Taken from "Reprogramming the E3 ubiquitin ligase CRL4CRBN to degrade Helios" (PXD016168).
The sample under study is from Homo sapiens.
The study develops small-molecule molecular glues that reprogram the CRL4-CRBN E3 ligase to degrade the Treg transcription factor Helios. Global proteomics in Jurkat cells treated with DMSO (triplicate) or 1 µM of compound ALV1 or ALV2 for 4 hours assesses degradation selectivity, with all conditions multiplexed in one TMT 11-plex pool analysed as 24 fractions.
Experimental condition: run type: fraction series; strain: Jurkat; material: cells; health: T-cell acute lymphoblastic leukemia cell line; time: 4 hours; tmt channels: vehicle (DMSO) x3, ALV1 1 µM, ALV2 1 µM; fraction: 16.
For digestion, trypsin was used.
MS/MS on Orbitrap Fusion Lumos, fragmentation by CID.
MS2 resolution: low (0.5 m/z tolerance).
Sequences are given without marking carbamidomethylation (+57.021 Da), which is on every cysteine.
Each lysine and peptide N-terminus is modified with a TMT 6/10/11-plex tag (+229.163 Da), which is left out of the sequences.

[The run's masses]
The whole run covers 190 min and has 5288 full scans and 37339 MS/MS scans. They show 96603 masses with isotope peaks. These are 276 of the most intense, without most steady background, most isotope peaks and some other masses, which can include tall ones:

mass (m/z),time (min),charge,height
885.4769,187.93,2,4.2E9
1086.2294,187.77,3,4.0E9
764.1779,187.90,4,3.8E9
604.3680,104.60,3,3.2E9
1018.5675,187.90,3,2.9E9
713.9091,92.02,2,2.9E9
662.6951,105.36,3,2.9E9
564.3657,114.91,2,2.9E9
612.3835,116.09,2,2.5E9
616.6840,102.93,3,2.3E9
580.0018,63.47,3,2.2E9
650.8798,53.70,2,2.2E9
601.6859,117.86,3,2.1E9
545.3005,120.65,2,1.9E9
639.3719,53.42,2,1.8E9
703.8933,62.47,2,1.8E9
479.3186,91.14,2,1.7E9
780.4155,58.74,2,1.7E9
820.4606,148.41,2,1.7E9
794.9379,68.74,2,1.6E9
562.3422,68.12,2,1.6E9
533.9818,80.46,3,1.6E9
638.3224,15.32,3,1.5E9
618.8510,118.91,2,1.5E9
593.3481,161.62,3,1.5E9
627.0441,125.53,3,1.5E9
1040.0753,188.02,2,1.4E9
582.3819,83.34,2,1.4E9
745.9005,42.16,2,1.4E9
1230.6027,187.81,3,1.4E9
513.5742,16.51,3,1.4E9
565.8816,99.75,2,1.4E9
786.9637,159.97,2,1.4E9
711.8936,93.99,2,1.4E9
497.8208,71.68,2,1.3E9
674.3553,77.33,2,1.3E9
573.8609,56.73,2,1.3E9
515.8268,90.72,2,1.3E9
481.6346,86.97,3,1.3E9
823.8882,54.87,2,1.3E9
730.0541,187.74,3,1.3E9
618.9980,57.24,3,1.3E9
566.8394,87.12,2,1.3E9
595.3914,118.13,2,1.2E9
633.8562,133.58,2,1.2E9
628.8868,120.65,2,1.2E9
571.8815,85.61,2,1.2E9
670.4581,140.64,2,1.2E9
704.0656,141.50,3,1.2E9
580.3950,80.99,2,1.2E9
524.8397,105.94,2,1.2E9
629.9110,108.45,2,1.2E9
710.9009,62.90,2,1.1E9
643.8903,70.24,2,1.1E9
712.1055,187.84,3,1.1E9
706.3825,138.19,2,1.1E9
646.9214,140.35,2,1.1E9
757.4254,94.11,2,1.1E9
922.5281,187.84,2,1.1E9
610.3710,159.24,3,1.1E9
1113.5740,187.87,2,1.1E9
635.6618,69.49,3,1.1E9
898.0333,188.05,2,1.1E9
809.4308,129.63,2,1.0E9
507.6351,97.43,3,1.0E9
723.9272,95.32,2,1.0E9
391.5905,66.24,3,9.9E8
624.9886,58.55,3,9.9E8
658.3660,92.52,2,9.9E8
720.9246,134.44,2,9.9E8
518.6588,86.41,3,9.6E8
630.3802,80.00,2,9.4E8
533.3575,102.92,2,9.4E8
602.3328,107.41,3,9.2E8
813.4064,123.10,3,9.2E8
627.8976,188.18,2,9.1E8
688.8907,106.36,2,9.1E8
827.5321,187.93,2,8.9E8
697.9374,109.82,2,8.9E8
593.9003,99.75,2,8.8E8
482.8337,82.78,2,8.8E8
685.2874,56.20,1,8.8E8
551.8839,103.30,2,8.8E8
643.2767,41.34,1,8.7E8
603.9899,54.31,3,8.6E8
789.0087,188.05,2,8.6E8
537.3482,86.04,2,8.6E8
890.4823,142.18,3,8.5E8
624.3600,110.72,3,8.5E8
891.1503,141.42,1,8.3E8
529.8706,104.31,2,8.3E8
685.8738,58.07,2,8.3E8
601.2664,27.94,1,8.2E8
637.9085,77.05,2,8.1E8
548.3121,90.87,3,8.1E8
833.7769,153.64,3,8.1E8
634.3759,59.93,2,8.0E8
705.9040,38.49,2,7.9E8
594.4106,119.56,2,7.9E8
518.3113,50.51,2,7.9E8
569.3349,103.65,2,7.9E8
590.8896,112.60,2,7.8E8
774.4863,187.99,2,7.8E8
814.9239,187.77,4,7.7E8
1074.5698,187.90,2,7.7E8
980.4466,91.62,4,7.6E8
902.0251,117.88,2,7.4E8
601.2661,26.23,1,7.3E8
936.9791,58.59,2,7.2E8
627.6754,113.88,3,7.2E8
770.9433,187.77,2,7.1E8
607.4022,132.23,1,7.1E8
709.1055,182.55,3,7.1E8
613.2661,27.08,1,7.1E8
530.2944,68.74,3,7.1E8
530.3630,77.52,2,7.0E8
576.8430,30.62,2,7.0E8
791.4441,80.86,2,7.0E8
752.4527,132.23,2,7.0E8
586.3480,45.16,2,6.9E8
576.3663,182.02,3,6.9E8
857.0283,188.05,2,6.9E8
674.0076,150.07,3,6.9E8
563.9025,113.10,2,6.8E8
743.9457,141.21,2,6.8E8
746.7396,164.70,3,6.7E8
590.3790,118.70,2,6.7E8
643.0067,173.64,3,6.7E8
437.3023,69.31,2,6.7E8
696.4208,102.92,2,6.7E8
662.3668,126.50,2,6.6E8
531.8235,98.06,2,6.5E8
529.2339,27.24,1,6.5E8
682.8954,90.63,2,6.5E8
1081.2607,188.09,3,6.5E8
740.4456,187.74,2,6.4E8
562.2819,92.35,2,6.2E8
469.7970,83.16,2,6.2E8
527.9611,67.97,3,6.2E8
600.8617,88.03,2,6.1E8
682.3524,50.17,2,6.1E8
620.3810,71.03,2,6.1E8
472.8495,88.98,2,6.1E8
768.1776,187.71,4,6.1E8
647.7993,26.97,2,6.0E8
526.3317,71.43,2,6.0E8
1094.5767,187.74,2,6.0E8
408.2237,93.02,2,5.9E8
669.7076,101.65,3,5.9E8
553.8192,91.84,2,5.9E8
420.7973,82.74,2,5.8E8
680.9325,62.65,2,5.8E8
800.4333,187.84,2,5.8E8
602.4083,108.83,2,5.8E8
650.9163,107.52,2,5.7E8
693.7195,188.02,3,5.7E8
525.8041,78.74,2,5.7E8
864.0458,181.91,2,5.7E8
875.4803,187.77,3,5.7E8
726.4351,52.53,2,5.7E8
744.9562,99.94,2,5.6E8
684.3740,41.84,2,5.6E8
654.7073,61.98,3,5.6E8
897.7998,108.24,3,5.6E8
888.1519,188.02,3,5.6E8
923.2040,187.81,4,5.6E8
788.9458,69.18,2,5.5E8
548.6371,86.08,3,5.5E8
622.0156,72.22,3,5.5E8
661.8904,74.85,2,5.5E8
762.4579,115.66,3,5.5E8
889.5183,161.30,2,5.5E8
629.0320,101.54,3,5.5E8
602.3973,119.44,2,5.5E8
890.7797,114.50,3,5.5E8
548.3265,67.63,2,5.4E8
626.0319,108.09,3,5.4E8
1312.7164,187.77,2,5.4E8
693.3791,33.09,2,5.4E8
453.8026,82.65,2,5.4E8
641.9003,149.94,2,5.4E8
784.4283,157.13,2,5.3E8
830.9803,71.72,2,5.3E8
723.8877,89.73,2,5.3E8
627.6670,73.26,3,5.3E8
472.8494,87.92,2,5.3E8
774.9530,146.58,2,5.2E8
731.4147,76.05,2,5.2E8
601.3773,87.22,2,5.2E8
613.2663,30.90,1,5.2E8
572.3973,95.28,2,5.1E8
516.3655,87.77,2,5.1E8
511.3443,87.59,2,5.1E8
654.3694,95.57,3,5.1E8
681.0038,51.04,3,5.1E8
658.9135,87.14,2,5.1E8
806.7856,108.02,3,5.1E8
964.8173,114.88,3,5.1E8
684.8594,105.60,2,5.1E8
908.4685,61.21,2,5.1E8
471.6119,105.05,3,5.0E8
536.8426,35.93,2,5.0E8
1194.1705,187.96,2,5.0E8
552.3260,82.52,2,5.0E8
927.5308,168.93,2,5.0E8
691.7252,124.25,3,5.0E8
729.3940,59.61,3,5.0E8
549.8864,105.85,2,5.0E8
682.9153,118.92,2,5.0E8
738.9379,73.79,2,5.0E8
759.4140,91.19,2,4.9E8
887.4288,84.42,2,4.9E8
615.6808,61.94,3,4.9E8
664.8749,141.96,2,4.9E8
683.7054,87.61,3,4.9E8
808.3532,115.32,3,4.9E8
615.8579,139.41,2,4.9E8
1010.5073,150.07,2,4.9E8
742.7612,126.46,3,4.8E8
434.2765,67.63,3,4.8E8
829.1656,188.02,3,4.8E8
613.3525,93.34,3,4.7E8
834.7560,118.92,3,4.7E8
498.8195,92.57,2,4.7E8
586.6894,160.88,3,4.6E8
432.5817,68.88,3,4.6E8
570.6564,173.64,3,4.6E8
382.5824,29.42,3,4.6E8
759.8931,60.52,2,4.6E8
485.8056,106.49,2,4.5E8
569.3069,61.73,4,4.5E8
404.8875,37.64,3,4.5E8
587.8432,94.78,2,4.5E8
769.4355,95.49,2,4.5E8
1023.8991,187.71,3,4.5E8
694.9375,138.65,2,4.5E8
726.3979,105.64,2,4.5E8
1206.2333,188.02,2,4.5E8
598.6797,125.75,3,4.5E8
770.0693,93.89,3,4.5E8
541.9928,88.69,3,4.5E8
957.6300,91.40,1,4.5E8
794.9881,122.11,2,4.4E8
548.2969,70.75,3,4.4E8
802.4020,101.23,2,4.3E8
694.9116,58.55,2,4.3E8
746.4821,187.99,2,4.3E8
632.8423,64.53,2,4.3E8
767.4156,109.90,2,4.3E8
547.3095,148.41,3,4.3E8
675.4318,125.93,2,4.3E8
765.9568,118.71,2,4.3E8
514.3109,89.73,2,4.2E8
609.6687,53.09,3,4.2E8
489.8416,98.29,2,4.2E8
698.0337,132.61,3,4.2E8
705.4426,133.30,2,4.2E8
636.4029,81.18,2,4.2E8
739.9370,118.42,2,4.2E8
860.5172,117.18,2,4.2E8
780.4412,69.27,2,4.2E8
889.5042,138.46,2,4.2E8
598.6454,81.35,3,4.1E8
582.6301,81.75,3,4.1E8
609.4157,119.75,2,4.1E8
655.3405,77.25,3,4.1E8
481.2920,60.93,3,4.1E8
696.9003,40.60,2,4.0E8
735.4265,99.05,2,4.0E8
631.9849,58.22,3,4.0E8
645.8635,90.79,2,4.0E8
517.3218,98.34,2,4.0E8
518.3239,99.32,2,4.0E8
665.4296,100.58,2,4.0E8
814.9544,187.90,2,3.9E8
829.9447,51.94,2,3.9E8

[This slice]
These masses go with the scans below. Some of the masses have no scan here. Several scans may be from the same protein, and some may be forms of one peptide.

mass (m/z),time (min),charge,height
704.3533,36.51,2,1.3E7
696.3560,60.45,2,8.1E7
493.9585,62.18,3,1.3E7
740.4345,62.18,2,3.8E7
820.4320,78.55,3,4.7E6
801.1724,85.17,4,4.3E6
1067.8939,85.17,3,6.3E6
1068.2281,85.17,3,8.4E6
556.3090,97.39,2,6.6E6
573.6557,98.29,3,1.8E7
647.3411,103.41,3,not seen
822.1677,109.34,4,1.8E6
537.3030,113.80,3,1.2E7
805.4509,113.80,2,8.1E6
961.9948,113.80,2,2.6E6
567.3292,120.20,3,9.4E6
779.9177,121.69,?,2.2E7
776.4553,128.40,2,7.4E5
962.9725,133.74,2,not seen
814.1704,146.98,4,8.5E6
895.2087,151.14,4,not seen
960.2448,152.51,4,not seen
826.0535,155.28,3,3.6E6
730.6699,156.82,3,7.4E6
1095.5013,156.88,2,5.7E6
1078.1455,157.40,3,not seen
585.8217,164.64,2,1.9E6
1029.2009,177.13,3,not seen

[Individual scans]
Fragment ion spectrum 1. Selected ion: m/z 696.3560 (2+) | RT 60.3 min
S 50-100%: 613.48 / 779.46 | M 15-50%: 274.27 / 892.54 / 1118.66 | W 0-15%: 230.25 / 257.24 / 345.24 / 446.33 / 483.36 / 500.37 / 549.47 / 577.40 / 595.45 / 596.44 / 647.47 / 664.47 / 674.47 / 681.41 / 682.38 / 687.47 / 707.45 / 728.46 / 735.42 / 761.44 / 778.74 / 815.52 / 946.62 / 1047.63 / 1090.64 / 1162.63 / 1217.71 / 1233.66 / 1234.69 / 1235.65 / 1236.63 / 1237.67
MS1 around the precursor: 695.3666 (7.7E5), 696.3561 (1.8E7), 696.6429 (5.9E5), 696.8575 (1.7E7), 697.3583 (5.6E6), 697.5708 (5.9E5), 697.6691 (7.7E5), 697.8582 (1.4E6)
Candidate: DTMSDLPEVR
Confidence: very high, 99%
Explained peaks:
- 779.46: b5
- 613.48: y5
- 1118.66: b8
- 892.54: b6
- 274.27: y2
- 1047.63: y9
- 500.37: y4
- 345.24: b1
- 687.47: precursor-H2O²⁺
- 1217.71: b9
- 483.36: y4-NH3
- 577.40: b3
- 761.44: b5-H2O
- 446.33: b2
- 664.47: b4
- 946.62: y8
- 815.52: y7
- 1090.64: a8
- 595.45: y5-H2O
- 257.24: y2-NH3
- 549.47: a3

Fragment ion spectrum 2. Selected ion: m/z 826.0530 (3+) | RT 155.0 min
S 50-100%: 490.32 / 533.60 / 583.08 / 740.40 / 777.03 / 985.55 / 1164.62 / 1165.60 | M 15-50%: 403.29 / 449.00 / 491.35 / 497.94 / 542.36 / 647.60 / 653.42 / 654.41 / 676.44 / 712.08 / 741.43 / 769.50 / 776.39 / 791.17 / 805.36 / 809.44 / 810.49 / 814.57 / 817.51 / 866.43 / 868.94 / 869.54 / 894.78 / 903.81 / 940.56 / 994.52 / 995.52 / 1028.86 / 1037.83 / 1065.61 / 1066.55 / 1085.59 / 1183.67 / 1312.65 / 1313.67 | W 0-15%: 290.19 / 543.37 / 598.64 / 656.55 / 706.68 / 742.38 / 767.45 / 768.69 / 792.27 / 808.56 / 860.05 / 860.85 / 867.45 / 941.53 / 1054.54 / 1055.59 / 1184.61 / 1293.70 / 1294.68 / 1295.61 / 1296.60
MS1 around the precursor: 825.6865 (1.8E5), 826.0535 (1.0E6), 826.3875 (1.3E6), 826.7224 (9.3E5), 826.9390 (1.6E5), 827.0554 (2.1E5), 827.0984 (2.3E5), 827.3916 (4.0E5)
Candidate: VSGS[Phospho]PEQAVEENLSSYSLDR
Confidence: moderate, 80%
Next best: VS[Phospho]GSPEQAVEENLSSYSLDR (very low, 15%)
Same sequence; the site is what is uncertain.
Explained peaks for the first candidate:
- 490.32: y4
- 1164.62: b9
- 1165.60: b9 iso1
- 740.40: y6
- 994.52: b7
- 653.42: y5
- 1065.61: b8
- 741.43: y6 iso1
- 1037.83: b17²⁺
- 1066.55: b8 iso1
- 491.35: y4 iso1
- 542.36: b4-H3PO4
- 647.60: b10²⁺
- 654.41: y5 iso1
- 995.52: b7 iso1
- 809.44: y7-H2O
- 868.94: b14²⁺
- 866.43: b6
- 776.39: b13-H3PO4²⁺
- 1312.65: y11
- 1183.67: y10
- 403.29: y3
- 712.08: b11²⁺
- 940.56: y8
- 1054.54: y9
- 1294.68: y11-H2O
- 860.05: b14-H2O²⁺
- 1293.70: b10
- 1184.61: y10 iso1
- 598.64: b10-H3PO4²⁺
- 1295.61: y11-H2O iso1
- 1055.59: y9 iso1
- 706.68: y12²⁺
- 867.45: b6 iso1
- 543.37: b4-H3PO4 iso1
- 290.19: y2

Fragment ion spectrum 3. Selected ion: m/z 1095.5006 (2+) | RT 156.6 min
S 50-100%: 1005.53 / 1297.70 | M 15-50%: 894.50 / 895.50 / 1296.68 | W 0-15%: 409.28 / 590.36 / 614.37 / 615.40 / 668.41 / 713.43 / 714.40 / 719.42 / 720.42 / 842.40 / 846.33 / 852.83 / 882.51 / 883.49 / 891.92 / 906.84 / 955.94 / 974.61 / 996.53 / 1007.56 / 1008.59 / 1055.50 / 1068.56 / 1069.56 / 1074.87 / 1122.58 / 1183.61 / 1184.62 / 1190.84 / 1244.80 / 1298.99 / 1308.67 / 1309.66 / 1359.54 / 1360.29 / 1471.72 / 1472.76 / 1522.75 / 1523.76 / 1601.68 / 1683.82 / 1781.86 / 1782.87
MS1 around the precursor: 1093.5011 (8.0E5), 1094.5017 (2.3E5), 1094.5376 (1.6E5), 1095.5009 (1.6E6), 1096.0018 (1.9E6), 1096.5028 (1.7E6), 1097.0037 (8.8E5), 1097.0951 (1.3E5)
Candidate: CTVEYGEDLPECVQVY
Confidence: very high, 99%
Explained peaks:
- 1296.68: b9
- 894.50: y7
- 895.50: y7 iso1
- 1782.87: y15-H2O
- 882.51: b5
- 1183.61: b8
- 719.42: b4
- 1184.62: b8 iso1
- 1007.56: y8
- 1781.86: b13
- 1068.56: b7
- 590.36: b3
- 883.49: b5 iso1
- 1522.75: b11
- 720.42: b4 iso1
- 409.28: y3
- 668.41: y5

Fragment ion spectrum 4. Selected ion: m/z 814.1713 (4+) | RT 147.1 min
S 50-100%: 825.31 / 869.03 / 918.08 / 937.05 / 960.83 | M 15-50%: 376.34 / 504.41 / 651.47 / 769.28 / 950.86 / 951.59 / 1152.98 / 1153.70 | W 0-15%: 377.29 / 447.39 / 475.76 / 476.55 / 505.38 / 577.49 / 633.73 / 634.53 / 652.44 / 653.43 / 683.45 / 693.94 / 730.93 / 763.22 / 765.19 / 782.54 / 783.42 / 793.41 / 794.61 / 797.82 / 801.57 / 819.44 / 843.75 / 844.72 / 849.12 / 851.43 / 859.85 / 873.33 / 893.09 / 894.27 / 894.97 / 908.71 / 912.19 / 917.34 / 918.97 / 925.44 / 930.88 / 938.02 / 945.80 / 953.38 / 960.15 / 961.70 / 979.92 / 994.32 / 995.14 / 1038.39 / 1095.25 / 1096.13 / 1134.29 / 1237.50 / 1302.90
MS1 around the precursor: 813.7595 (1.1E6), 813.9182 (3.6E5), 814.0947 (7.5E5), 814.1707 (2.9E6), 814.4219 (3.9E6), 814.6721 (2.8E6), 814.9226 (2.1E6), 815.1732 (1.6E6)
Candidate: NHPVATLMATGHPMVISSDDPAMFGAK
Confidence: very high, 99%
Explained peaks:
- 504.41: y3
- 651.47: y4
- 1152.98: b20²⁺
- 950.86: b16²⁺
- 376.34: y1
- 893.09: y24³⁺
- 652.44: y4 iso1
- 505.38: y3 iso1
- 447.39: y2
- 782.54: y5
- 1095.25: b19²⁺
- 844.72: b14²⁺
- 377.29: y1 iso1
- 783.42: y5 iso1
- 994.32: b17²⁺
- 995.14: y17²⁺

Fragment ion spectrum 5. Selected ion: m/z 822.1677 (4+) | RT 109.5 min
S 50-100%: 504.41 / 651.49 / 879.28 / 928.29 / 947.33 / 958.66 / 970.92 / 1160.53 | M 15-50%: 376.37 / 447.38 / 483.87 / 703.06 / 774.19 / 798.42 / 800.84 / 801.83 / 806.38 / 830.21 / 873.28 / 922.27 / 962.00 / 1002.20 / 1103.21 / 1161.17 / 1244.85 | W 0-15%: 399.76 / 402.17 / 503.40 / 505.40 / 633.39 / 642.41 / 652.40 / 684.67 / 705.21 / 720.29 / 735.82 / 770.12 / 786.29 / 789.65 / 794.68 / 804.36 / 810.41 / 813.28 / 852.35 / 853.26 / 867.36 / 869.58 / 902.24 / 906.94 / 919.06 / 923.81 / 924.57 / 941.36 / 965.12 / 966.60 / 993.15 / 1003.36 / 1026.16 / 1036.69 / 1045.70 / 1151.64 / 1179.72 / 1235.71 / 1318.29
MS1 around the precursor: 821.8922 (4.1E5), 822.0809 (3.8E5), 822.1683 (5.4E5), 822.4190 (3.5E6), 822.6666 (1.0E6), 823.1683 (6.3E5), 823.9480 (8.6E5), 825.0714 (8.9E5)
Relative to scan 4, the neutral mass is about 31.99 Da heavier. Shared peaks include that scan's y1, y2, y3 and y4.
Candidate: NHPVATLMATGHPM[Oxidation]VISSDDPAM[Oxidation]FGAK
Confidence: low, 50%
Next best: NHPVATLM[Oxidation]ATGHPMVISSDDPAM[Oxidation]FGAK (low, 50%)
Same sequence; the site is what is uncertain.
Explained peaks for the first candidate:
- 928.29: b24³⁺
- 1160.53: b20²⁺
- 879.28: b23³⁺
- 504.41: y3
- 947.33: b25³⁺
- 958.66: b16²⁺
- 651.49: y4
- 970.92: b26³⁺
- 1244.85: b22²⁺
- 483.87: y7²⁺
- 376.37: y1
- 798.42: y5
- 774.19: b20³⁺
- 1002.20: b17²⁺ or y17-H2O²⁺
- 1103.21: b19²⁺
- 830.21: b22³⁺
- 447.38: y2
- 902.24: b15²⁺
- 399.76: y5²⁺
- 1318.29: b23²⁺
- 966.60: y7
- 1151.64: b20-H2O²⁺
- 652.40: y4 iso1
- 1179.72: y9-NH3
- 993.15: b17-H2O²⁺
- 1235.71: b22-H2O²⁺
- 642.41: y10²⁺
- 869.58: y6
- 1045.70: b18²⁺
- 505.40: y3 iso1
- 1036.69: b18-H2O²⁺

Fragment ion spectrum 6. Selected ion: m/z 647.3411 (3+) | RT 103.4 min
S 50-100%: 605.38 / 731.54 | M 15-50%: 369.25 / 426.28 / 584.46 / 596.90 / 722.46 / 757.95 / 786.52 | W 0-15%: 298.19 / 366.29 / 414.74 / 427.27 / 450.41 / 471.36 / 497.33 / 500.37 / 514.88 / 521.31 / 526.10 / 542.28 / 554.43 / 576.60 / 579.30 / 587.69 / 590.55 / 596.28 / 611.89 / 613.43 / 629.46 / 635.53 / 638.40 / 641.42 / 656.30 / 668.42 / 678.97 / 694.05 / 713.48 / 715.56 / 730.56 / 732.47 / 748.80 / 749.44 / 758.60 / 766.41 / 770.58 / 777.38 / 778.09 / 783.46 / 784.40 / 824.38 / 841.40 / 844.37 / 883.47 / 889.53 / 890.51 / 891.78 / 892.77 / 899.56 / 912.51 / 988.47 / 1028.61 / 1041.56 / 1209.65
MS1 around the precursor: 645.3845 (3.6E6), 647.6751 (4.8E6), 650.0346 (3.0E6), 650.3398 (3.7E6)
Candidate: QLLFPAEEDNGAGPPR
Confidence: very high, 99%
Explained peaks:
- 731.54: b4
- 605.38: y12²⁺
- 426.28: y4
- 722.46: b11²⁺
- 369.25: y3
- 757.95: b12²⁺
- 786.52: b13²⁺
- 584.46: b3
- 783.46: y8
- 554.43: y6
- 427.27: y4 iso1
- 596.28: y12-H2O²⁺
- 899.56: b6
- 912.51: y9
- 732.47: b4 iso1
- 497.33: y5
- 1028.61: b7
- 784.40: y8 iso1
- 678.97: y13²⁺
- 668.42: y7
- 1041.56: y10
- 694.05: b10²⁺
- 521.31: y10²⁺
- 883.47: b15²⁺
- 766.41: y8-NH3
- 471.36: b2
- 1209.65: y12

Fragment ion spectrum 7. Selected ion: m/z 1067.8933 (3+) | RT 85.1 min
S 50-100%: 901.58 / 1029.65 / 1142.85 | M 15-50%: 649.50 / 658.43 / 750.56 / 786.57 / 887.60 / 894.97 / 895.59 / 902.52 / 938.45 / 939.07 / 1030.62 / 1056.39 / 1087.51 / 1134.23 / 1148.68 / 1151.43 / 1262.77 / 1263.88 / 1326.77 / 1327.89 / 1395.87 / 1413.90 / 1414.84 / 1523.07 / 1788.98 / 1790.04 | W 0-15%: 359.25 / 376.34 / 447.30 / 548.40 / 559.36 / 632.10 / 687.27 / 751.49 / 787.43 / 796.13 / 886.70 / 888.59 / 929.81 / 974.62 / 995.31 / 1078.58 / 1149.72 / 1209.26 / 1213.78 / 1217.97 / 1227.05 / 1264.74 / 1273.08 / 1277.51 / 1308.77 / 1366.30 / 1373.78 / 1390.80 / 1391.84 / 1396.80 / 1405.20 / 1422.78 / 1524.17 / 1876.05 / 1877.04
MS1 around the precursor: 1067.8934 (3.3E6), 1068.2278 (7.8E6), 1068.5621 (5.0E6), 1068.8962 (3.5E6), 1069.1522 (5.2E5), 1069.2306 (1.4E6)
Candidate: ELSVQDQPSLSPTSLQNSSSHTTTAK
Confidence: very high, 99%
Explained peaks:
- 1029.65: b7
- 901.58: b6
- 1413.90: b25²⁺ or b11
- 1087.51: y19²⁺
- 1030.62: b7 iso1
- 902.52: b6 iso1
- 894.97: y15²⁺
- 1326.77: b10
- 750.56: y5
- 1263.88: y22-H2O²⁺
- 1151.43: y20²⁺
- 1262.77: y10
- 658.43: b4
- 786.57: b5
- 649.50: y4
- 938.45: y16²⁺
- 887.60: y6
- 1790.04: y15 iso1
- 1395.87: b11-H2O
- 1148.68: y9
- 1788.98: y15
- 559.36: b3
- 1390.80: y11
- 1391.84: y11 iso1
- 929.81: y16-H2O²⁺
- 548.40: y3
- 787.43: b5 iso1
- 796.13: y13²⁺
- 632.10: y10²⁺
- 1227.05: b21²⁺
- 1277.51: b22²⁺
- 974.62: y7
- 751.49: y5 iso1
- 995.31: y17²⁺
- 1213.78: b9
- 447.30: y2
- 1308.77: b10-H2O
- 376.34: y1
- 1373.78: y11-NH3
- 1273.08: y22²⁺
- 1149.72: y9 iso1
- 1877.04: y16 iso1
- 888.59: y6 iso1
- 1876.05: y16

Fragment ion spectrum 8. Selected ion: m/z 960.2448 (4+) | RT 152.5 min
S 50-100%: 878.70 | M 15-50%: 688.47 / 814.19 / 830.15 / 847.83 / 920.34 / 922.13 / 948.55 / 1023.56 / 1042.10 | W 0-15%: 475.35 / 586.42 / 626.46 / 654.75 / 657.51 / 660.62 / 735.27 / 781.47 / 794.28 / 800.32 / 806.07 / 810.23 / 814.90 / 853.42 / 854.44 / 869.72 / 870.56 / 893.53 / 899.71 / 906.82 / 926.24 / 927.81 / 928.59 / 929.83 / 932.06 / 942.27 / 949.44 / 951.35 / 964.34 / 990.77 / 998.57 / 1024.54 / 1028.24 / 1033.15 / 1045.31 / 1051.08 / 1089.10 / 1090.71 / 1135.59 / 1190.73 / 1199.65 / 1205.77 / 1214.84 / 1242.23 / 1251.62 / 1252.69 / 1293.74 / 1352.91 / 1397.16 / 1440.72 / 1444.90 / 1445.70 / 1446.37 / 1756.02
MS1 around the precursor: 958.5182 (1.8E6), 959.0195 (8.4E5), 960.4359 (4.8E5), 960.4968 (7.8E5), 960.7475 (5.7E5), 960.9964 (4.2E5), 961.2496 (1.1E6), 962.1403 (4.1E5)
Candidate: ASWNPYPPPSNPSSFHSPPPGFQTAFRPPSK
Confidence: high, 90%
Explained peaks:
- 878.70: y14²⁺
- 922.13: y15²⁺
- 948.55: b6
- 1042.10: b17²⁺
- 830.15: y13²⁺
- 688.47: b4
- 800.32: y20³⁺
- 1445.70: y25²⁺
- 781.47: y12²⁺
- 998.57: b16²⁺
- 949.44: b6 iso1
- 1397.16: y24²⁺
- 1090.71: b18²⁺
- 657.51: y4
- 1440.72: b11
- 1199.65: y20²⁺
- 1756.02: y14
- 990.77: y16²⁺

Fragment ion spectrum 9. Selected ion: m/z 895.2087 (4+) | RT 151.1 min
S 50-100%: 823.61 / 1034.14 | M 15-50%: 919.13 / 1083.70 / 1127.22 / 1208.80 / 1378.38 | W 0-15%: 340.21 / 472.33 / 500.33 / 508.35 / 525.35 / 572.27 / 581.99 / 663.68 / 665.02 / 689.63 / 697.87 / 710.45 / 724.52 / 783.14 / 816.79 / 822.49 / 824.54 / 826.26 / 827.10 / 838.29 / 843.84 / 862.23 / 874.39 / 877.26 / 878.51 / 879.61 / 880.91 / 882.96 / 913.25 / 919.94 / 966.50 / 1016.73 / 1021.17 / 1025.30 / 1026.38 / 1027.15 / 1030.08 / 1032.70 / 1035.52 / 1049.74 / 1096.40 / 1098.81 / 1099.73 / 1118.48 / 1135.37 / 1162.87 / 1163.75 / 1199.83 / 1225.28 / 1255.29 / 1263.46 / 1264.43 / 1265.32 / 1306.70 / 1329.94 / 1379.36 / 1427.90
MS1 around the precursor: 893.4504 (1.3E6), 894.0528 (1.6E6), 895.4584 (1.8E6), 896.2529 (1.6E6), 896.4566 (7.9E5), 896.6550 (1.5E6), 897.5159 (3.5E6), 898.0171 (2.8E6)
Candidate: NGVPLLPELYSVPPDRVDEEYQNPHTVDR
Confidence: very high, 99%
Explained peaks:
- 1034.14: y17²⁺
- 823.61: b6
- 1208.80: y20²⁺
- 1127.22: y19²⁺
- 919.13: y23³⁺
- 1378.38: y23²⁺
- 1083.70: y18²⁺
- 710.45: b5
- 500.33: b3
- 1049.74: b8
- 1135.37: b28³⁺
- 1025.30: y17-H2O²⁺
- 724.52: y6
- 581.99: b9²⁺
- 1265.32: y21²⁺
- 1225.28: b20²⁺
- 1032.70: b8-NH3
- 824.54: b6 iso1
- 1096.40: b18²⁺
- 1162.87: b9
- 1427.90: b23²⁺
- 879.61: y14²⁺
- 1306.70: b21²⁺
- 966.50: y8
- 1329.94: y22²⁺

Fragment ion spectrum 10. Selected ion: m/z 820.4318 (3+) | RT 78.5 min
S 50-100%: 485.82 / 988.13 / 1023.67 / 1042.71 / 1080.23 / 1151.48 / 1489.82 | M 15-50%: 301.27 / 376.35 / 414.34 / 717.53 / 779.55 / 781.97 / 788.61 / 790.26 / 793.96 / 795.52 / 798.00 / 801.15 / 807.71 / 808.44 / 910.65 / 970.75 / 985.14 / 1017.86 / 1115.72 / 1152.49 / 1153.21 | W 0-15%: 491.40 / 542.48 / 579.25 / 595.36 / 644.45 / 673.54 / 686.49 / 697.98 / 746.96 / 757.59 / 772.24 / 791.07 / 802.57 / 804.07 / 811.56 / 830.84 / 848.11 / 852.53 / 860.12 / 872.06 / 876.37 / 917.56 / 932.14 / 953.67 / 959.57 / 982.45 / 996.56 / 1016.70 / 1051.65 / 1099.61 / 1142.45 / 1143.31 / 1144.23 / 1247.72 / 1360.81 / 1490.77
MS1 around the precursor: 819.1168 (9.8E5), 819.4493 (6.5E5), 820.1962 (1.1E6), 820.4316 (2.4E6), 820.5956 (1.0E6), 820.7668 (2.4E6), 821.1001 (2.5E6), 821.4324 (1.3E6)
Candidate: AIAGGSACVCALEPRPEDK
Confidence: very high, 99%
Explained peaks:
- 485.82: y6²⁺
- 1042.71: b18²⁺
- 1023.67: y17²⁺
- 1489.82: b13
- 1080.23: y18²⁺
- 988.13: y16²⁺
- 376.35: y1
- 970.75: y6
- 717.53: y4
- 414.34: b2
- 985.14: b17²⁺
- 301.27: b1
- 793.96: b14²⁺
- 872.06: b15²⁺
- 959.57: y15²⁺
- 1016.70: b9
- 953.67: y6-NH3
- 491.40: y2
- 917.56: b8
- 772.24: y11²⁺
- 757.59: b7
- 1360.81: b12
- 686.49: b6
- 542.48: b4
- 1490.77: b13 iso1
- 1099.61: y7
- 1247.72: b11

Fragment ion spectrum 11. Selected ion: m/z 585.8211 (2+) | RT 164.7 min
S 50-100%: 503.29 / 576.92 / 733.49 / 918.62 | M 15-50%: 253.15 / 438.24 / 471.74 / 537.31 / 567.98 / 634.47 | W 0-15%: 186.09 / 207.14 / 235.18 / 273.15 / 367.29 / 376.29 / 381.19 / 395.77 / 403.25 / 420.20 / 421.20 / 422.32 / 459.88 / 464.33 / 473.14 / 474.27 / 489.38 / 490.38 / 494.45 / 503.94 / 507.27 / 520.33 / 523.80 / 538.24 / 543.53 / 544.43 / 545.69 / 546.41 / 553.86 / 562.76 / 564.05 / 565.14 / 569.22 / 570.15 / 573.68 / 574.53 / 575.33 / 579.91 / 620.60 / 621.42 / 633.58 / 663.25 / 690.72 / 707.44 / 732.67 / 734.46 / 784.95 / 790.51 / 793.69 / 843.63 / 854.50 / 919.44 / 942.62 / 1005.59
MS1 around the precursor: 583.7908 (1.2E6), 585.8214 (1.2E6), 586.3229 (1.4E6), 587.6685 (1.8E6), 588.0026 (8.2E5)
Candidate: SFGLVGQSF
Confidence: very high, 99%
Explained peaks:
- 576.92: precursor-H2O²⁺
- 503.29: b3-H2O
- 733.49: b5
- 918.62: b7
- 634.47: b4
- 253.15: y2
- 438.24: y4
- 537.31: y5
- 420.20: y4-H2O
- 790.51: b6
- 520.33: y5-NH3
- 919.44: b7 iso1
- 1005.59: b8
- 734.46: b5 iso1
- 464.33: b2
- 707.44: y7
- 381.19: y3
- 538.24: y5 iso1

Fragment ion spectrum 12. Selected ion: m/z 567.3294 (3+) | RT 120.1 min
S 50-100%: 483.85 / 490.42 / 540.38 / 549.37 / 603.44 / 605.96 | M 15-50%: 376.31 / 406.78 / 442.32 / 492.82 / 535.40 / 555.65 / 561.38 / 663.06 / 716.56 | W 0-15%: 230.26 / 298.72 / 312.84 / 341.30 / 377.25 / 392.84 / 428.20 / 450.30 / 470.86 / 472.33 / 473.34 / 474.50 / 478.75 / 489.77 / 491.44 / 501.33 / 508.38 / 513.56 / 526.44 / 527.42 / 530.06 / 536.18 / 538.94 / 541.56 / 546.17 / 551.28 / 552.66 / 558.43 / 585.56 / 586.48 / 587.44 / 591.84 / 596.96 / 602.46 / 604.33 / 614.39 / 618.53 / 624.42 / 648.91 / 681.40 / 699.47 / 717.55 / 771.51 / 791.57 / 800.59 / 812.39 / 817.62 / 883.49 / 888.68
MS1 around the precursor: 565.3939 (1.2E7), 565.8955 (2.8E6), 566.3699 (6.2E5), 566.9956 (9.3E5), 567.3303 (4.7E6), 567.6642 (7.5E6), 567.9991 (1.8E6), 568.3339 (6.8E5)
Candidate: AWHGMATLLNK
Confidence: very high, 99%
Explained peaks:
- 540.38: b8-H2O²⁺
- 490.42: y2
- 549.37: b8²⁺
- 483.85: b7-H2O²⁺
- 605.96: b9²⁺
- 603.44: y3
- 492.82: b7²⁺
- 442.32: b6²⁺
- 561.38: precursor-H2O³⁺
- 663.06: b10²⁺
- 716.56: y4
- 376.31: y1
- 406.78: b5²⁺
- 817.62: y5
- 341.30: b4²⁺
- 586.48: y3-NH3
- 604.33: y3 iso1
- 624.42: b3
- 473.34: y2-NH3
- 888.68: y6
- 491.44: y2 iso1
- 472.33: y2-H2O
- 312.84: b3²⁺
- 883.49: b6
- 538.94: y8²⁺
- 681.40: b4
- 474.50: y2-NH3 iso1
- 717.55: y4 iso1
- 587.44: y3-NH3 iso1
- 377.25: y1 iso1

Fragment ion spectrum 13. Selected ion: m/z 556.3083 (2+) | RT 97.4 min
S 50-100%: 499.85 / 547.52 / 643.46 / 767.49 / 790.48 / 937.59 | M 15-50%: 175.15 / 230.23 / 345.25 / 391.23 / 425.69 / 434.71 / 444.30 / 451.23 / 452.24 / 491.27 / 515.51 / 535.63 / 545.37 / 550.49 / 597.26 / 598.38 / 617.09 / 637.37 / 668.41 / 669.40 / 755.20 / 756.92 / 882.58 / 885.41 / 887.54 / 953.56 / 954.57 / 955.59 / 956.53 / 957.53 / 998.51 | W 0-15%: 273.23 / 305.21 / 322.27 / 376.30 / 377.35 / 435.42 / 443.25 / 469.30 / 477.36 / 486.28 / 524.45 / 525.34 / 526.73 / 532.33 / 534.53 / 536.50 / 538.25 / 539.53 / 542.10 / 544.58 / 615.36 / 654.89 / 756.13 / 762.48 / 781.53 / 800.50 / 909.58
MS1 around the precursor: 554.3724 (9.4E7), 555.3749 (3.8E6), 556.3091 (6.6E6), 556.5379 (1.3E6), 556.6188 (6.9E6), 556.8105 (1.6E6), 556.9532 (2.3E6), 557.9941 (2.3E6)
Candidate: DVAQFFR
Confidence: very high, 99%
Explained peaks:
- 790.48: b5
- 643.46: b4
- 767.49: y6
- 547.52: precursor-H2O²⁺
- 937.59: b6
- 345.25: b1
- 515.51: b3
- 668.41: y5
- 444.30: b2
- 597.26: y4
- 451.23: y3-H2O
- 175.15: y1
- 305.21: y2-NH3
- 322.27: y2
- 909.58: a6
- 762.48: a5
- 469.30: y3

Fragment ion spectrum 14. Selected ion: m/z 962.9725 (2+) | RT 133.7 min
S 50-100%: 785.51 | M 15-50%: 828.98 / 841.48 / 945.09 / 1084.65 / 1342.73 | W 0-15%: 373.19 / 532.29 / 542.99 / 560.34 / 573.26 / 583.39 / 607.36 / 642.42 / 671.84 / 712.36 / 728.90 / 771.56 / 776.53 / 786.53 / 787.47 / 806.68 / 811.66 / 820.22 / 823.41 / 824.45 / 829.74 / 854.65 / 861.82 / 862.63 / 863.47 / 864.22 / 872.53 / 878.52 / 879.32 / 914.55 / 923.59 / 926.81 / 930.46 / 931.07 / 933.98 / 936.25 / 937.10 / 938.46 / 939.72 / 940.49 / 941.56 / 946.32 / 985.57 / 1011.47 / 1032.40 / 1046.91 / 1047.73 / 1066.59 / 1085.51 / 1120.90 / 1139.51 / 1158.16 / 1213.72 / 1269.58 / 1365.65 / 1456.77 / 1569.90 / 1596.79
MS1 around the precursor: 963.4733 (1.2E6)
Candidate: VSGSPEQAVEENLSSY
Confidence: very high, 99%
Explained peaks:
- 1084.65: b9
- 841.48: y7
- 1342.73: b11
- 1213.72: b10
- 1365.65: y12
- 985.57: b8
- 560.34: b4
- 1569.90: b13
- 786.53: b6
- 914.55: b7
- 940.49: y8
- 1456.77: b12
- 583.39: y5
- 1596.79: y15
- 712.36: y6
- 824.45: y7-NH3
- 1011.47: y9
- 1085.51: b9 iso1
- 1139.51: y10
- 787.47: b6 iso1
- 941.56: y8 iso1
- 1066.59: b9-H2O

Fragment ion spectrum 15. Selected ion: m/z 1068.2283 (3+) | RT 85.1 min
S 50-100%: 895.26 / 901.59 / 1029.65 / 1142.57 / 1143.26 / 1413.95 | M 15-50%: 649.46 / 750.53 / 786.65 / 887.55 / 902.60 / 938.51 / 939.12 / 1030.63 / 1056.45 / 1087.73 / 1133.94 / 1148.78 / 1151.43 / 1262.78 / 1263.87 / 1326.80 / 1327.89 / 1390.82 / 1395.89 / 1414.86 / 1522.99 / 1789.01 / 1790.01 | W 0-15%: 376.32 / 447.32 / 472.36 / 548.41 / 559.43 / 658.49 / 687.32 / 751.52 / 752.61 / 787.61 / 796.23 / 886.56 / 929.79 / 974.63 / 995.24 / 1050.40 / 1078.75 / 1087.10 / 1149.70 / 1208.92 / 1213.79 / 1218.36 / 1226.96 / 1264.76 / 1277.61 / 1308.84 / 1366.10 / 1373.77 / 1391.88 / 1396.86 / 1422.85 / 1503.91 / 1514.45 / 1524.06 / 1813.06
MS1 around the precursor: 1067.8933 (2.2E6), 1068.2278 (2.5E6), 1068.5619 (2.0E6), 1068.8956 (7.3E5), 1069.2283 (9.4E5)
Candidate: ELSVQDQPSLSPTSLQNSSSHTTTAK selected as M+1
Confidence: high, 95%
Explained peaks:
- 901.59: b6
- 1029.65: b7
- 895.26: y15²⁺
- 1413.95: b25²⁺
- 902.60: b6 iso1
- 1030.63: b7 iso1
- 750.53: y5
- 1327.89: b23²⁺
- 1326.80: b10
- 887.55: y6
- 938.51: y16²⁺
- 649.46: y4
- 1263.87: y22-H2O²⁺
- 1262.78: y10
- 786.65: b5
- 1789.01: y15
- 1790.01: y15 iso1
- 1390.82: y11
- 1395.89: b11-H2O
- 1151.43: y20²⁺
- 1148.78: y9
- 559.43: b3
- 658.49: b4
- 1277.61: b22²⁺
- 1396.86: b11-H2O iso1
- 1373.77: y11-NH3
- 1366.10: y24²⁺
- 1087.10: y19²⁺
- 1391.88: y11 iso1
- 1208.92: y21²⁺
- 974.63: y7
- 548.41: y3
- 376.32: y1
- 1213.79: b9
- 1149.70: y9 iso1
- 995.24: y17²⁺
- 787.61: b5 iso1
- 752.61: y12²⁺
- 472.36: b2
- 447.32: y2
- 796.23: y13²⁺
- 1308.84: b10-H2O
- 1226.96: b21²⁺
- 751.52: y5 iso1
- 929.79: y16-H2O²⁺
- 1503.91: y12

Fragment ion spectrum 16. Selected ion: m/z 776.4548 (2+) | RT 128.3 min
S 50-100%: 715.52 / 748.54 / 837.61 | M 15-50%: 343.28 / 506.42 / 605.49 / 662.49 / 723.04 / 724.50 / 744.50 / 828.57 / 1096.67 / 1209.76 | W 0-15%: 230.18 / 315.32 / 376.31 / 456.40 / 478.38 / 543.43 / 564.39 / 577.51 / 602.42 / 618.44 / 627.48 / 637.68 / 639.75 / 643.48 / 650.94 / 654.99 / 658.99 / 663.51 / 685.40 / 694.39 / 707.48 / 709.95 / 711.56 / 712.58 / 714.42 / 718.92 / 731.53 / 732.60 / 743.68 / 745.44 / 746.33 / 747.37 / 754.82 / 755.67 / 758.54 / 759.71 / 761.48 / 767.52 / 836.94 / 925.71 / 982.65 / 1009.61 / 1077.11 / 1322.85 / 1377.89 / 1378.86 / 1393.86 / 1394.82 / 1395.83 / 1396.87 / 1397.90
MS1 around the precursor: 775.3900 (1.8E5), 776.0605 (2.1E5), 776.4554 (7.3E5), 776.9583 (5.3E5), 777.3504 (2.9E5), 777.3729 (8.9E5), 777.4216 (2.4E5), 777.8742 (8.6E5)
Candidate: LISGDIPGPLQGR
Confidence: very high, 99%
Explained peaks:
- 715.52: b5
- 837.61: y8
- 605.49: y12²⁺
- 343.28: b1
- 724.50: y7
- 828.57: b6
- 1096.67: y11
- 1209.76: y12
- 315.32: a1
- 767.52: precursor-H2O²⁺
- 456.40: b2
- 1009.61: y10
- 543.43: b3
- 982.65: b8
- 1377.89: b12
- 627.48: y6
- 707.48: y7-NH3
- 1378.86: b12 iso1
- 925.71: b7

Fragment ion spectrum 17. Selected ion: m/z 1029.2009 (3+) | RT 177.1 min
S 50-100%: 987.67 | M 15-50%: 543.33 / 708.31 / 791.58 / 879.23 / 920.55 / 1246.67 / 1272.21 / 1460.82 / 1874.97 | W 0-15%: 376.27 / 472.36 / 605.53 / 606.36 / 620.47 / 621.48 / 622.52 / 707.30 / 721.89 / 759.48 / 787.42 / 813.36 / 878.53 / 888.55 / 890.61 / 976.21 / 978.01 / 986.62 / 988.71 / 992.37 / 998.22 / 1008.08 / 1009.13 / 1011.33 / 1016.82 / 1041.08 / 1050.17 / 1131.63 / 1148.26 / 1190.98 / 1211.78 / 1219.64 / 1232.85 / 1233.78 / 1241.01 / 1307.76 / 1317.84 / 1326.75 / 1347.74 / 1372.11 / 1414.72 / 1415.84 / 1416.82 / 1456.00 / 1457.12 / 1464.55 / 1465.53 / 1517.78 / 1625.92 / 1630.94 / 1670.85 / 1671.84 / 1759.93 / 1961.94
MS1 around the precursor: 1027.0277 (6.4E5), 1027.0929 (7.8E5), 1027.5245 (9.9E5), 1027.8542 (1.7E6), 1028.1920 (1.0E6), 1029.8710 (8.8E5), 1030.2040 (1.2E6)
Candidate: LEAPFTQDDTLGLEN[Deamidated]SHPVWTQK
Confidence: very high, 99%
Explained peaks:
- 987.67: y6
- 1246.67: b9
- 920.55: y14²⁺
- 791.58: y4
- 1874.97: b15
- 1272.21: y20²⁺
- 1460.82: b11
- 543.33: b3
- 1131.63: b8
- 988.71: y6 iso1
- 1050.17: b17²⁺
- 1148.26: b19²⁺
- 978.01: y15²⁺
- 1211.78: y8
- 787.42: b5
- 472.36: b2
- 1307.76: y21²⁺
- 605.53: y3
- 1625.92: y12
- 1347.74: b10
- 813.36: y12²⁺
- 890.61: y5
- 376.27: y1
- 1372.11: y22²⁺
- 1759.93: b14
- 1961.94: b16
- 888.55: b6
- 1326.75: y9
- 1041.08: b17-H2O²⁺
- 1517.78: b12
- 721.89: b11-H2O²⁺
- 1630.94: b13

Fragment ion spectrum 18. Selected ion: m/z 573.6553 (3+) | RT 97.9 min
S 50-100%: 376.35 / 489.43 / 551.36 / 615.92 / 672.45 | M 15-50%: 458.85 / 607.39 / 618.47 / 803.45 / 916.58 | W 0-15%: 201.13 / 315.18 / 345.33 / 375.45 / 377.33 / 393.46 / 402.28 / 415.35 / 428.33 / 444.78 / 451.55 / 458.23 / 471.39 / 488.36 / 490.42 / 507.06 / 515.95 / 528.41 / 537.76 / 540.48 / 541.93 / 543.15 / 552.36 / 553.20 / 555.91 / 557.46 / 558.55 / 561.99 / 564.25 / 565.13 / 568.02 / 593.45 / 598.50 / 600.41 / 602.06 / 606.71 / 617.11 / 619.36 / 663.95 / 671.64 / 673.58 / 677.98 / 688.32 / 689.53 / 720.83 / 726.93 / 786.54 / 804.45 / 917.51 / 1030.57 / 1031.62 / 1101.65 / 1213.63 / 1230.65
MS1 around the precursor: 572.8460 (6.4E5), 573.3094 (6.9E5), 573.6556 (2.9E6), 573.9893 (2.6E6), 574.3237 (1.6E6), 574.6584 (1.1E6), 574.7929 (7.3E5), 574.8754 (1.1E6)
Candidate: GQLCDLNAELK
Confidence: very high, 99%
Explained peaks:
- 551.36: b8²⁺
- 615.92: b9²⁺
- 376.35: y1
- 489.43: y2
- 672.45: b10²⁺
- 618.47: y3
- 458.85: y6²⁺ or b6²⁺
- 803.45: b5 or y5
- 916.58: y6 or b6
- 689.53: y4
- 515.95: b7²⁺
- 402.28: y5²⁺ or b5²⁺
- 568.02: precursor-H2O³⁺
- 1030.57: b7
- 688.32: b4
- 528.41: b3
- 490.42: y2 iso1
- 377.33: y1 iso1
- 345.33: y4²⁺
- 600.41: y3-H2O
- 1101.65: b8
- 1230.65: b9
- 1213.63: b9-NH3
- 415.35: b2
- 1031.62: y7
- 619.36: y3 iso1

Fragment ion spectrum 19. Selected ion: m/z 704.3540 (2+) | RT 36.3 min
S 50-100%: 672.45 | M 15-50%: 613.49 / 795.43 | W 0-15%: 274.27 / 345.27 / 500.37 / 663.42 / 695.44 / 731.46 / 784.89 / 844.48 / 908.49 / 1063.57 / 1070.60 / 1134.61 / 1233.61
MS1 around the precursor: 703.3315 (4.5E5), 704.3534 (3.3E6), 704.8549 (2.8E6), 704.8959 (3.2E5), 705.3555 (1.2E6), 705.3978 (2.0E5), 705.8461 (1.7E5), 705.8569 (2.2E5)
Against scan 1, this peptide measures about 16.00 Da heavier. Shared peaks include that scan's b1, y2, y4 and y5. Shifted by that mass: scan 1's b5 to 795.43, b6 to 908.49, b8 to 1134.61, b9 to 1233.61, y9 to 1063.57.
Candidate: DTM[Oxidation]SDLPEVR
Confidence: very high, 99%
Explained peaks:
- 613.49: y5
- 795.43: b5
- 1134.61: b8
- 274.27: y2
- 695.44: precursor-H2O²⁺
- 908.49: b6
- 500.37: y4
- 1233.61: b9
- 345.27: b1
- 1063.57: y9

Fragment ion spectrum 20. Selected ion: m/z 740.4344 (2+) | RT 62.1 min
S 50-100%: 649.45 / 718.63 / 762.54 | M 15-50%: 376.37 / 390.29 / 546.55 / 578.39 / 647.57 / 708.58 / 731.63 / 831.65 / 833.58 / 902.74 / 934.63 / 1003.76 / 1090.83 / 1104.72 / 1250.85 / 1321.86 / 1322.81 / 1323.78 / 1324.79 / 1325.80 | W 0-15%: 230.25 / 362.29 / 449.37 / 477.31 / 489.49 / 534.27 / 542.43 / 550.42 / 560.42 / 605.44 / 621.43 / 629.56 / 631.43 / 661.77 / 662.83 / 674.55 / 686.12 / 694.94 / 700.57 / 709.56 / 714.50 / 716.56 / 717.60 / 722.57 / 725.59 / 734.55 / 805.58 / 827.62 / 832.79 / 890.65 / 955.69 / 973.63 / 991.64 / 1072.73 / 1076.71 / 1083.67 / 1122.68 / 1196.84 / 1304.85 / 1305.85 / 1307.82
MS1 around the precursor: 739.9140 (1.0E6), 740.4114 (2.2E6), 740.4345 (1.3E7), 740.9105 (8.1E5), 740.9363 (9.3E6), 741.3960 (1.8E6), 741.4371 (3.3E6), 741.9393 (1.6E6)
Candidate: CSTAIATGLK
Confidence: very high, 99%
Explained peaks:
- 718.63: y5
- 649.45: b4
- 762.54: b5
- 647.57: y4
- 833.58: b6
- 546.55: y3
- 1090.83: y9
- 731.63: precursor-H2O²⁺
- 831.65: y6
- 376.37: y1
- 902.74: y7
- 1104.72: b9
- 578.39: b3
- 934.63: b7
- 390.29: b1
- 1003.76: y8
- 991.64: b8
- 489.49: y2
- 477.31: b2
- 362.29: a1
- 631.43: b4-H2O
- 621.43: a4
- 449.37: a2
- 560.42: b3-H2O
- 550.42: a3
- 973.63: b8-H2O
- 1076.71: a9
- 832.79: y6 iso1
- 700.57: y5-H2O
- 734.55: a5
- 1072.73: y9-H2O
- 629.56: y4-H2O
- 805.58: a6

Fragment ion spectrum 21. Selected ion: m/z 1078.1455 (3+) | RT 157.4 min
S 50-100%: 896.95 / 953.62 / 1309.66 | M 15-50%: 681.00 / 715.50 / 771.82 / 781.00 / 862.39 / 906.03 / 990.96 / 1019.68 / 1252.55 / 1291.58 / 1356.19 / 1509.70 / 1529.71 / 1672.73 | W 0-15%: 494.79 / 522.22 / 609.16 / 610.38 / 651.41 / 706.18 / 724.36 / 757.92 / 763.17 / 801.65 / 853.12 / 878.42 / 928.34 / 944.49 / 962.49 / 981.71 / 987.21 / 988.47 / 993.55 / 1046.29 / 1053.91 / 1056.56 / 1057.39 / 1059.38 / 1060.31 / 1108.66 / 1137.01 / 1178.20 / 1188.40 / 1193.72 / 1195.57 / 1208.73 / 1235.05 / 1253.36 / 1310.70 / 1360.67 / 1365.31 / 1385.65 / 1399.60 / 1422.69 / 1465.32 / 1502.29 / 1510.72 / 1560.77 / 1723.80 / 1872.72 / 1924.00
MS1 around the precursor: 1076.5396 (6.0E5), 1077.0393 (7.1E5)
Candidate: GWHSMCSLGDSIYSIGGSDDNIESMER
Confidence: very high, 99%
Explained peaks:
- 1309.66: y12
- 896.95: b14-H2O²⁺
- 953.62: b15-H2O²⁺
- 862.39: b13²⁺
- 1509.70: y14
- 1672.73: y15
- 990.96: b16²⁺
- 1529.71: b26²⁺
- 681.00: b10²⁺
- 1019.68: b17²⁺
- 1291.58: y12-H2O or b22²⁺
- 715.50: b11-H2O²⁺
- 1252.55: y11
- 906.03: b14²⁺
- 781.00: b12²⁺
- 1356.19: b23²⁺
- 1195.57: y10
- 1422.69: y13
- 1360.67: b10
- 724.36: b11²⁺
- 1108.66: y9
- 651.41: y5
- 1178.20: b20²⁺
- 1723.80: b13
- 522.22: y4
- 1399.60: b24²⁺
- 878.42: y7
- 1560.77: b12
- 993.55: y8
- 1510.72: y14 iso1
- 1253.36: y11 iso1
- 1235.05: b21²⁺
- 1924.00: b15
- 962.49: b15²⁺
- 1310.70: y12 iso1
- 494.79: b6²⁺
- 610.38: b3
- 988.47: b6

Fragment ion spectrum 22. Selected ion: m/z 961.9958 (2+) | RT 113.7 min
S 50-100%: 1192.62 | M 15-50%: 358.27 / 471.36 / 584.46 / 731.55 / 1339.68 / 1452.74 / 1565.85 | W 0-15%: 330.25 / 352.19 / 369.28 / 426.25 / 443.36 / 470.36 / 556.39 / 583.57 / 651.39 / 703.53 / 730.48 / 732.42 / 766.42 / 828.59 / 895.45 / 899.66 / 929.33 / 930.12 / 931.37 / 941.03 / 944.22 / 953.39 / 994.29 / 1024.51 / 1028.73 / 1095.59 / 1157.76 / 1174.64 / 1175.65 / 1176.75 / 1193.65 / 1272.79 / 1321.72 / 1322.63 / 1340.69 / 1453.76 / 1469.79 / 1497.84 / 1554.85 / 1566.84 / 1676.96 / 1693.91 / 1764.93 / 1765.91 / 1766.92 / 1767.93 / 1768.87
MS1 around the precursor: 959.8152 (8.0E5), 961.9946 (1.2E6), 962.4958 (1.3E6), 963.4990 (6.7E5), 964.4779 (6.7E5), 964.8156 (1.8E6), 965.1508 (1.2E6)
Relative to scan 6, this peptide measures about 17.02 Da lighter. Shared peaks include scan 6's b2, b3, b4, b6, b7, y3 and y4. Moved by the same mass: that scan's y7 to 651.39, y8 to 766.42, y9 to 895.45, y10 to 1024.51, y12 to 1192.62.
Candidate: QLLFPAEEDN[Ammonia-loss]GAGPPR
Confidence: moderate, 70%
Next best: anything else (very low, 30%)
Explained peaks:
- 1192.62: y12
- 731.55: b4
- 1339.68: y13
- 584.46: b3
- 471.36: b2
- 1452.74: y14
- 1565.85: y15
- 358.27: b1
- 651.39: y7
- 1272.79: b9
- 895.45: y9
- 703.53: a4
- 1193.65: y12 iso1
- 1554.85: b13
- 1095.59: y11
- 766.42: y8
- 330.25: a1
- 1028.73: b7
- 1340.69: y13 iso1
- 443.36: a2
- 556.39: a3
- 1024.51: y10
- 1157.76: b8
- 1321.72: y13-H2O
- 1497.84: b12
- 899.66: b6
- 1566.84: y15 iso1
- 1453.76: y14 iso1
- 828.59: b5
- 732.42: b4 iso1
- 369.28: y3
- 426.25: y4

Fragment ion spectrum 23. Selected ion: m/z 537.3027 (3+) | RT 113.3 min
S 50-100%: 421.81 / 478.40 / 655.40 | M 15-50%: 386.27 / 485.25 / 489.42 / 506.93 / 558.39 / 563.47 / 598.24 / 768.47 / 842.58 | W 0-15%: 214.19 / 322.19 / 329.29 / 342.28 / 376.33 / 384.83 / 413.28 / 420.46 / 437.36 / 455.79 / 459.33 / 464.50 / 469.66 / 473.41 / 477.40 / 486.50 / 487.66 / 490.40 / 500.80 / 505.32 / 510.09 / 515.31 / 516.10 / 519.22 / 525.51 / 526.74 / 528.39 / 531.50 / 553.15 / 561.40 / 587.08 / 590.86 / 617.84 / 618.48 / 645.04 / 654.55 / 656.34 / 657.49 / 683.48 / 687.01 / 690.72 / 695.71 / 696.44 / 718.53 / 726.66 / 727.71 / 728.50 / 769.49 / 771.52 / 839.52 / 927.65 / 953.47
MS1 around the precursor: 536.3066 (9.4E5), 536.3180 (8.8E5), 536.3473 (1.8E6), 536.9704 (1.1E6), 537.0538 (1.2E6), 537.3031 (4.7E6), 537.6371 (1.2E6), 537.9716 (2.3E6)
Candidate: SAAVVNAIGLYM[Oxidation]R
Confidence: very high, 99%
Explained peaks:
- 655.40: y5
- 421.81: b7²⁺
- 478.40: b8²⁺
- 506.93: b9²⁺
- 485.25: y3
- 768.47: y6
- 842.58: b7
- 386.27: b6²⁺
- 563.47: b10²⁺
- 598.24: y4
- 558.39: b4
- 718.53: b12²⁺
- 384.83: y6²⁺
- 657.49: b5
- 477.40: y8²⁺
- 645.04: b11²⁺
- 656.34: y5 iso1
- 322.19: y2
- 839.52: y7
- 420.46: y7²⁺
- 771.52: b6
- 769.49: y6 iso1
- 459.33: b3
- 953.47: y8

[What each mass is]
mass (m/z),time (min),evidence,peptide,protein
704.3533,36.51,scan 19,DTM[Oxidation]SDLPEVR,DNMT1
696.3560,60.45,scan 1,DTMSDLPEVR,DNMT1
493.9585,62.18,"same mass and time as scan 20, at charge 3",CSTAIATGLK,KIFC1
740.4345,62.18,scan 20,CSTAIATGLK,KIFC1
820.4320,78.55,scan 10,AIAGGSACVCALEPRPEDK,KLHL36
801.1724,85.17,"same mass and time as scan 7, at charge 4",ELSVQDQPSLSPTSLQNSSSHTTTAK,CNOT4 (or a close relative)
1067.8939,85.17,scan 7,ELSVQDQPSLSPTSLQNSSSHTTTAK,CNOT4 (or a close relative)
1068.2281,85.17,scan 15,ELSVQDQPSLSPTSLQNSSSHTTTAK selected as M+1,CNOT4 (or a close relative)
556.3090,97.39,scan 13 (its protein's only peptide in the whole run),DVAQFFR,RTEL1 (rests on one peptide)
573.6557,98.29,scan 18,GQLCDLNAELK,KIFC1
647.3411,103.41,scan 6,QLLFPAEEDNGAGPPR,ARHGEF1
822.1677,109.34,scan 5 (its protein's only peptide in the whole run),NHPVATLMATGHPM[Oxidation]VISSDDPAM[Oxidation]FGAK (site uncertain),ADA2 (rests on one peptide)
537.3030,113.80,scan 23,SAAVVNAIGLYM[Oxidation]R,ARHGEF1
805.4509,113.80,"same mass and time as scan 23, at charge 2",SAAVVNAIGLYM[Oxidation]R,ARHGEF1
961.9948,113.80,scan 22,QLLFPAEEDN[Ammonia-loss]GAGPPR (uncertain),"ARHGEF1, if the peptide is right"
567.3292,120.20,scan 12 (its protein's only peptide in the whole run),AWHGMATLLNK,KLHL22 (rests on one peptide)
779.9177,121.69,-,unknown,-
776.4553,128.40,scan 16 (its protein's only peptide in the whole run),LISGDIPGPLQGR,PDXDC1 (rests on one peptide)
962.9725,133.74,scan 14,VSGSPEQAVEENLSSY,TACC3
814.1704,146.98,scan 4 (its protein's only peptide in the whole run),NHPVATLMATGHPMVISSDDPAMFGAK,ADA2 (rests on one peptide)
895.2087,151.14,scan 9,NGVPLLPELYSVPPDRVDEEYQNPHTVDR,PHKA1
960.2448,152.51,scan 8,ASWNPYPPPSNPSSFHSPPPGFQTAFRPPSK,CNOT4 (or a close relative)
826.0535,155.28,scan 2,VSGS[Phospho]PEQAVEENLSSYSLDR (site uncertain),TACC3
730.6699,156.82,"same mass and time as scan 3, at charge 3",CTVEYGEDLPECVQVY,DNMT1
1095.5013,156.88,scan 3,CTVEYGEDLPECVQVY,DNMT1
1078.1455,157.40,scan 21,GWHSMCSLGDSIYSIGGSDDNIESMER,KLHL36
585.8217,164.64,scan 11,SFGLVGQSF,TUBGCP3
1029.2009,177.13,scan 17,LEAPFTQDDTLGLEN[Deamidated]SHPVWTQK,TACC3

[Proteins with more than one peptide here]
- Scans 1, 3 and 19: 2 peptides of DNA (cytosine-5)-methyltransferase 1 (DNMT1, P26358). These scans cover residues 1060-1075 and 1369-1378 of its 1616 residues.
- Scans 2, 14 and 17: 3 peptides of Transforming acidic coiled-coil-containing protein 3 (TACC3, Q9Y6A5). These scans cover residues 78-100 and 174-193 of its 838 residues.
- Scans 6 and 23: 2 peptides of Rho guanine nucleotide exchange factor 1 (ARHGEF1, Q92888). These scans cover residues 215-227 and 836-851 of its 912 residues. Scan 22 may belong here too.
- Scans 7, 8 and 15: 2 peptides of Isoform 4 of CCR4-NOT transcription complex subunit 4 (CNOT4, O95628-4). These scans cover residues 422-447 and 598-628 of its 642 residues. Each could also come from a close relative.
- Scans 10 and 21: 2 peptides of Kelch-like protein 36 (KLHL36, Q8N4N3). These scans cover residues 484-510 and 584-602 of its 616 residues.
- Scans 18 and 20: 2 peptides of Kinesin-like protein KIFC1 (KIFC1, Q9BW19). These scans cover residues 95-104 and 141-151 of its 673 residues.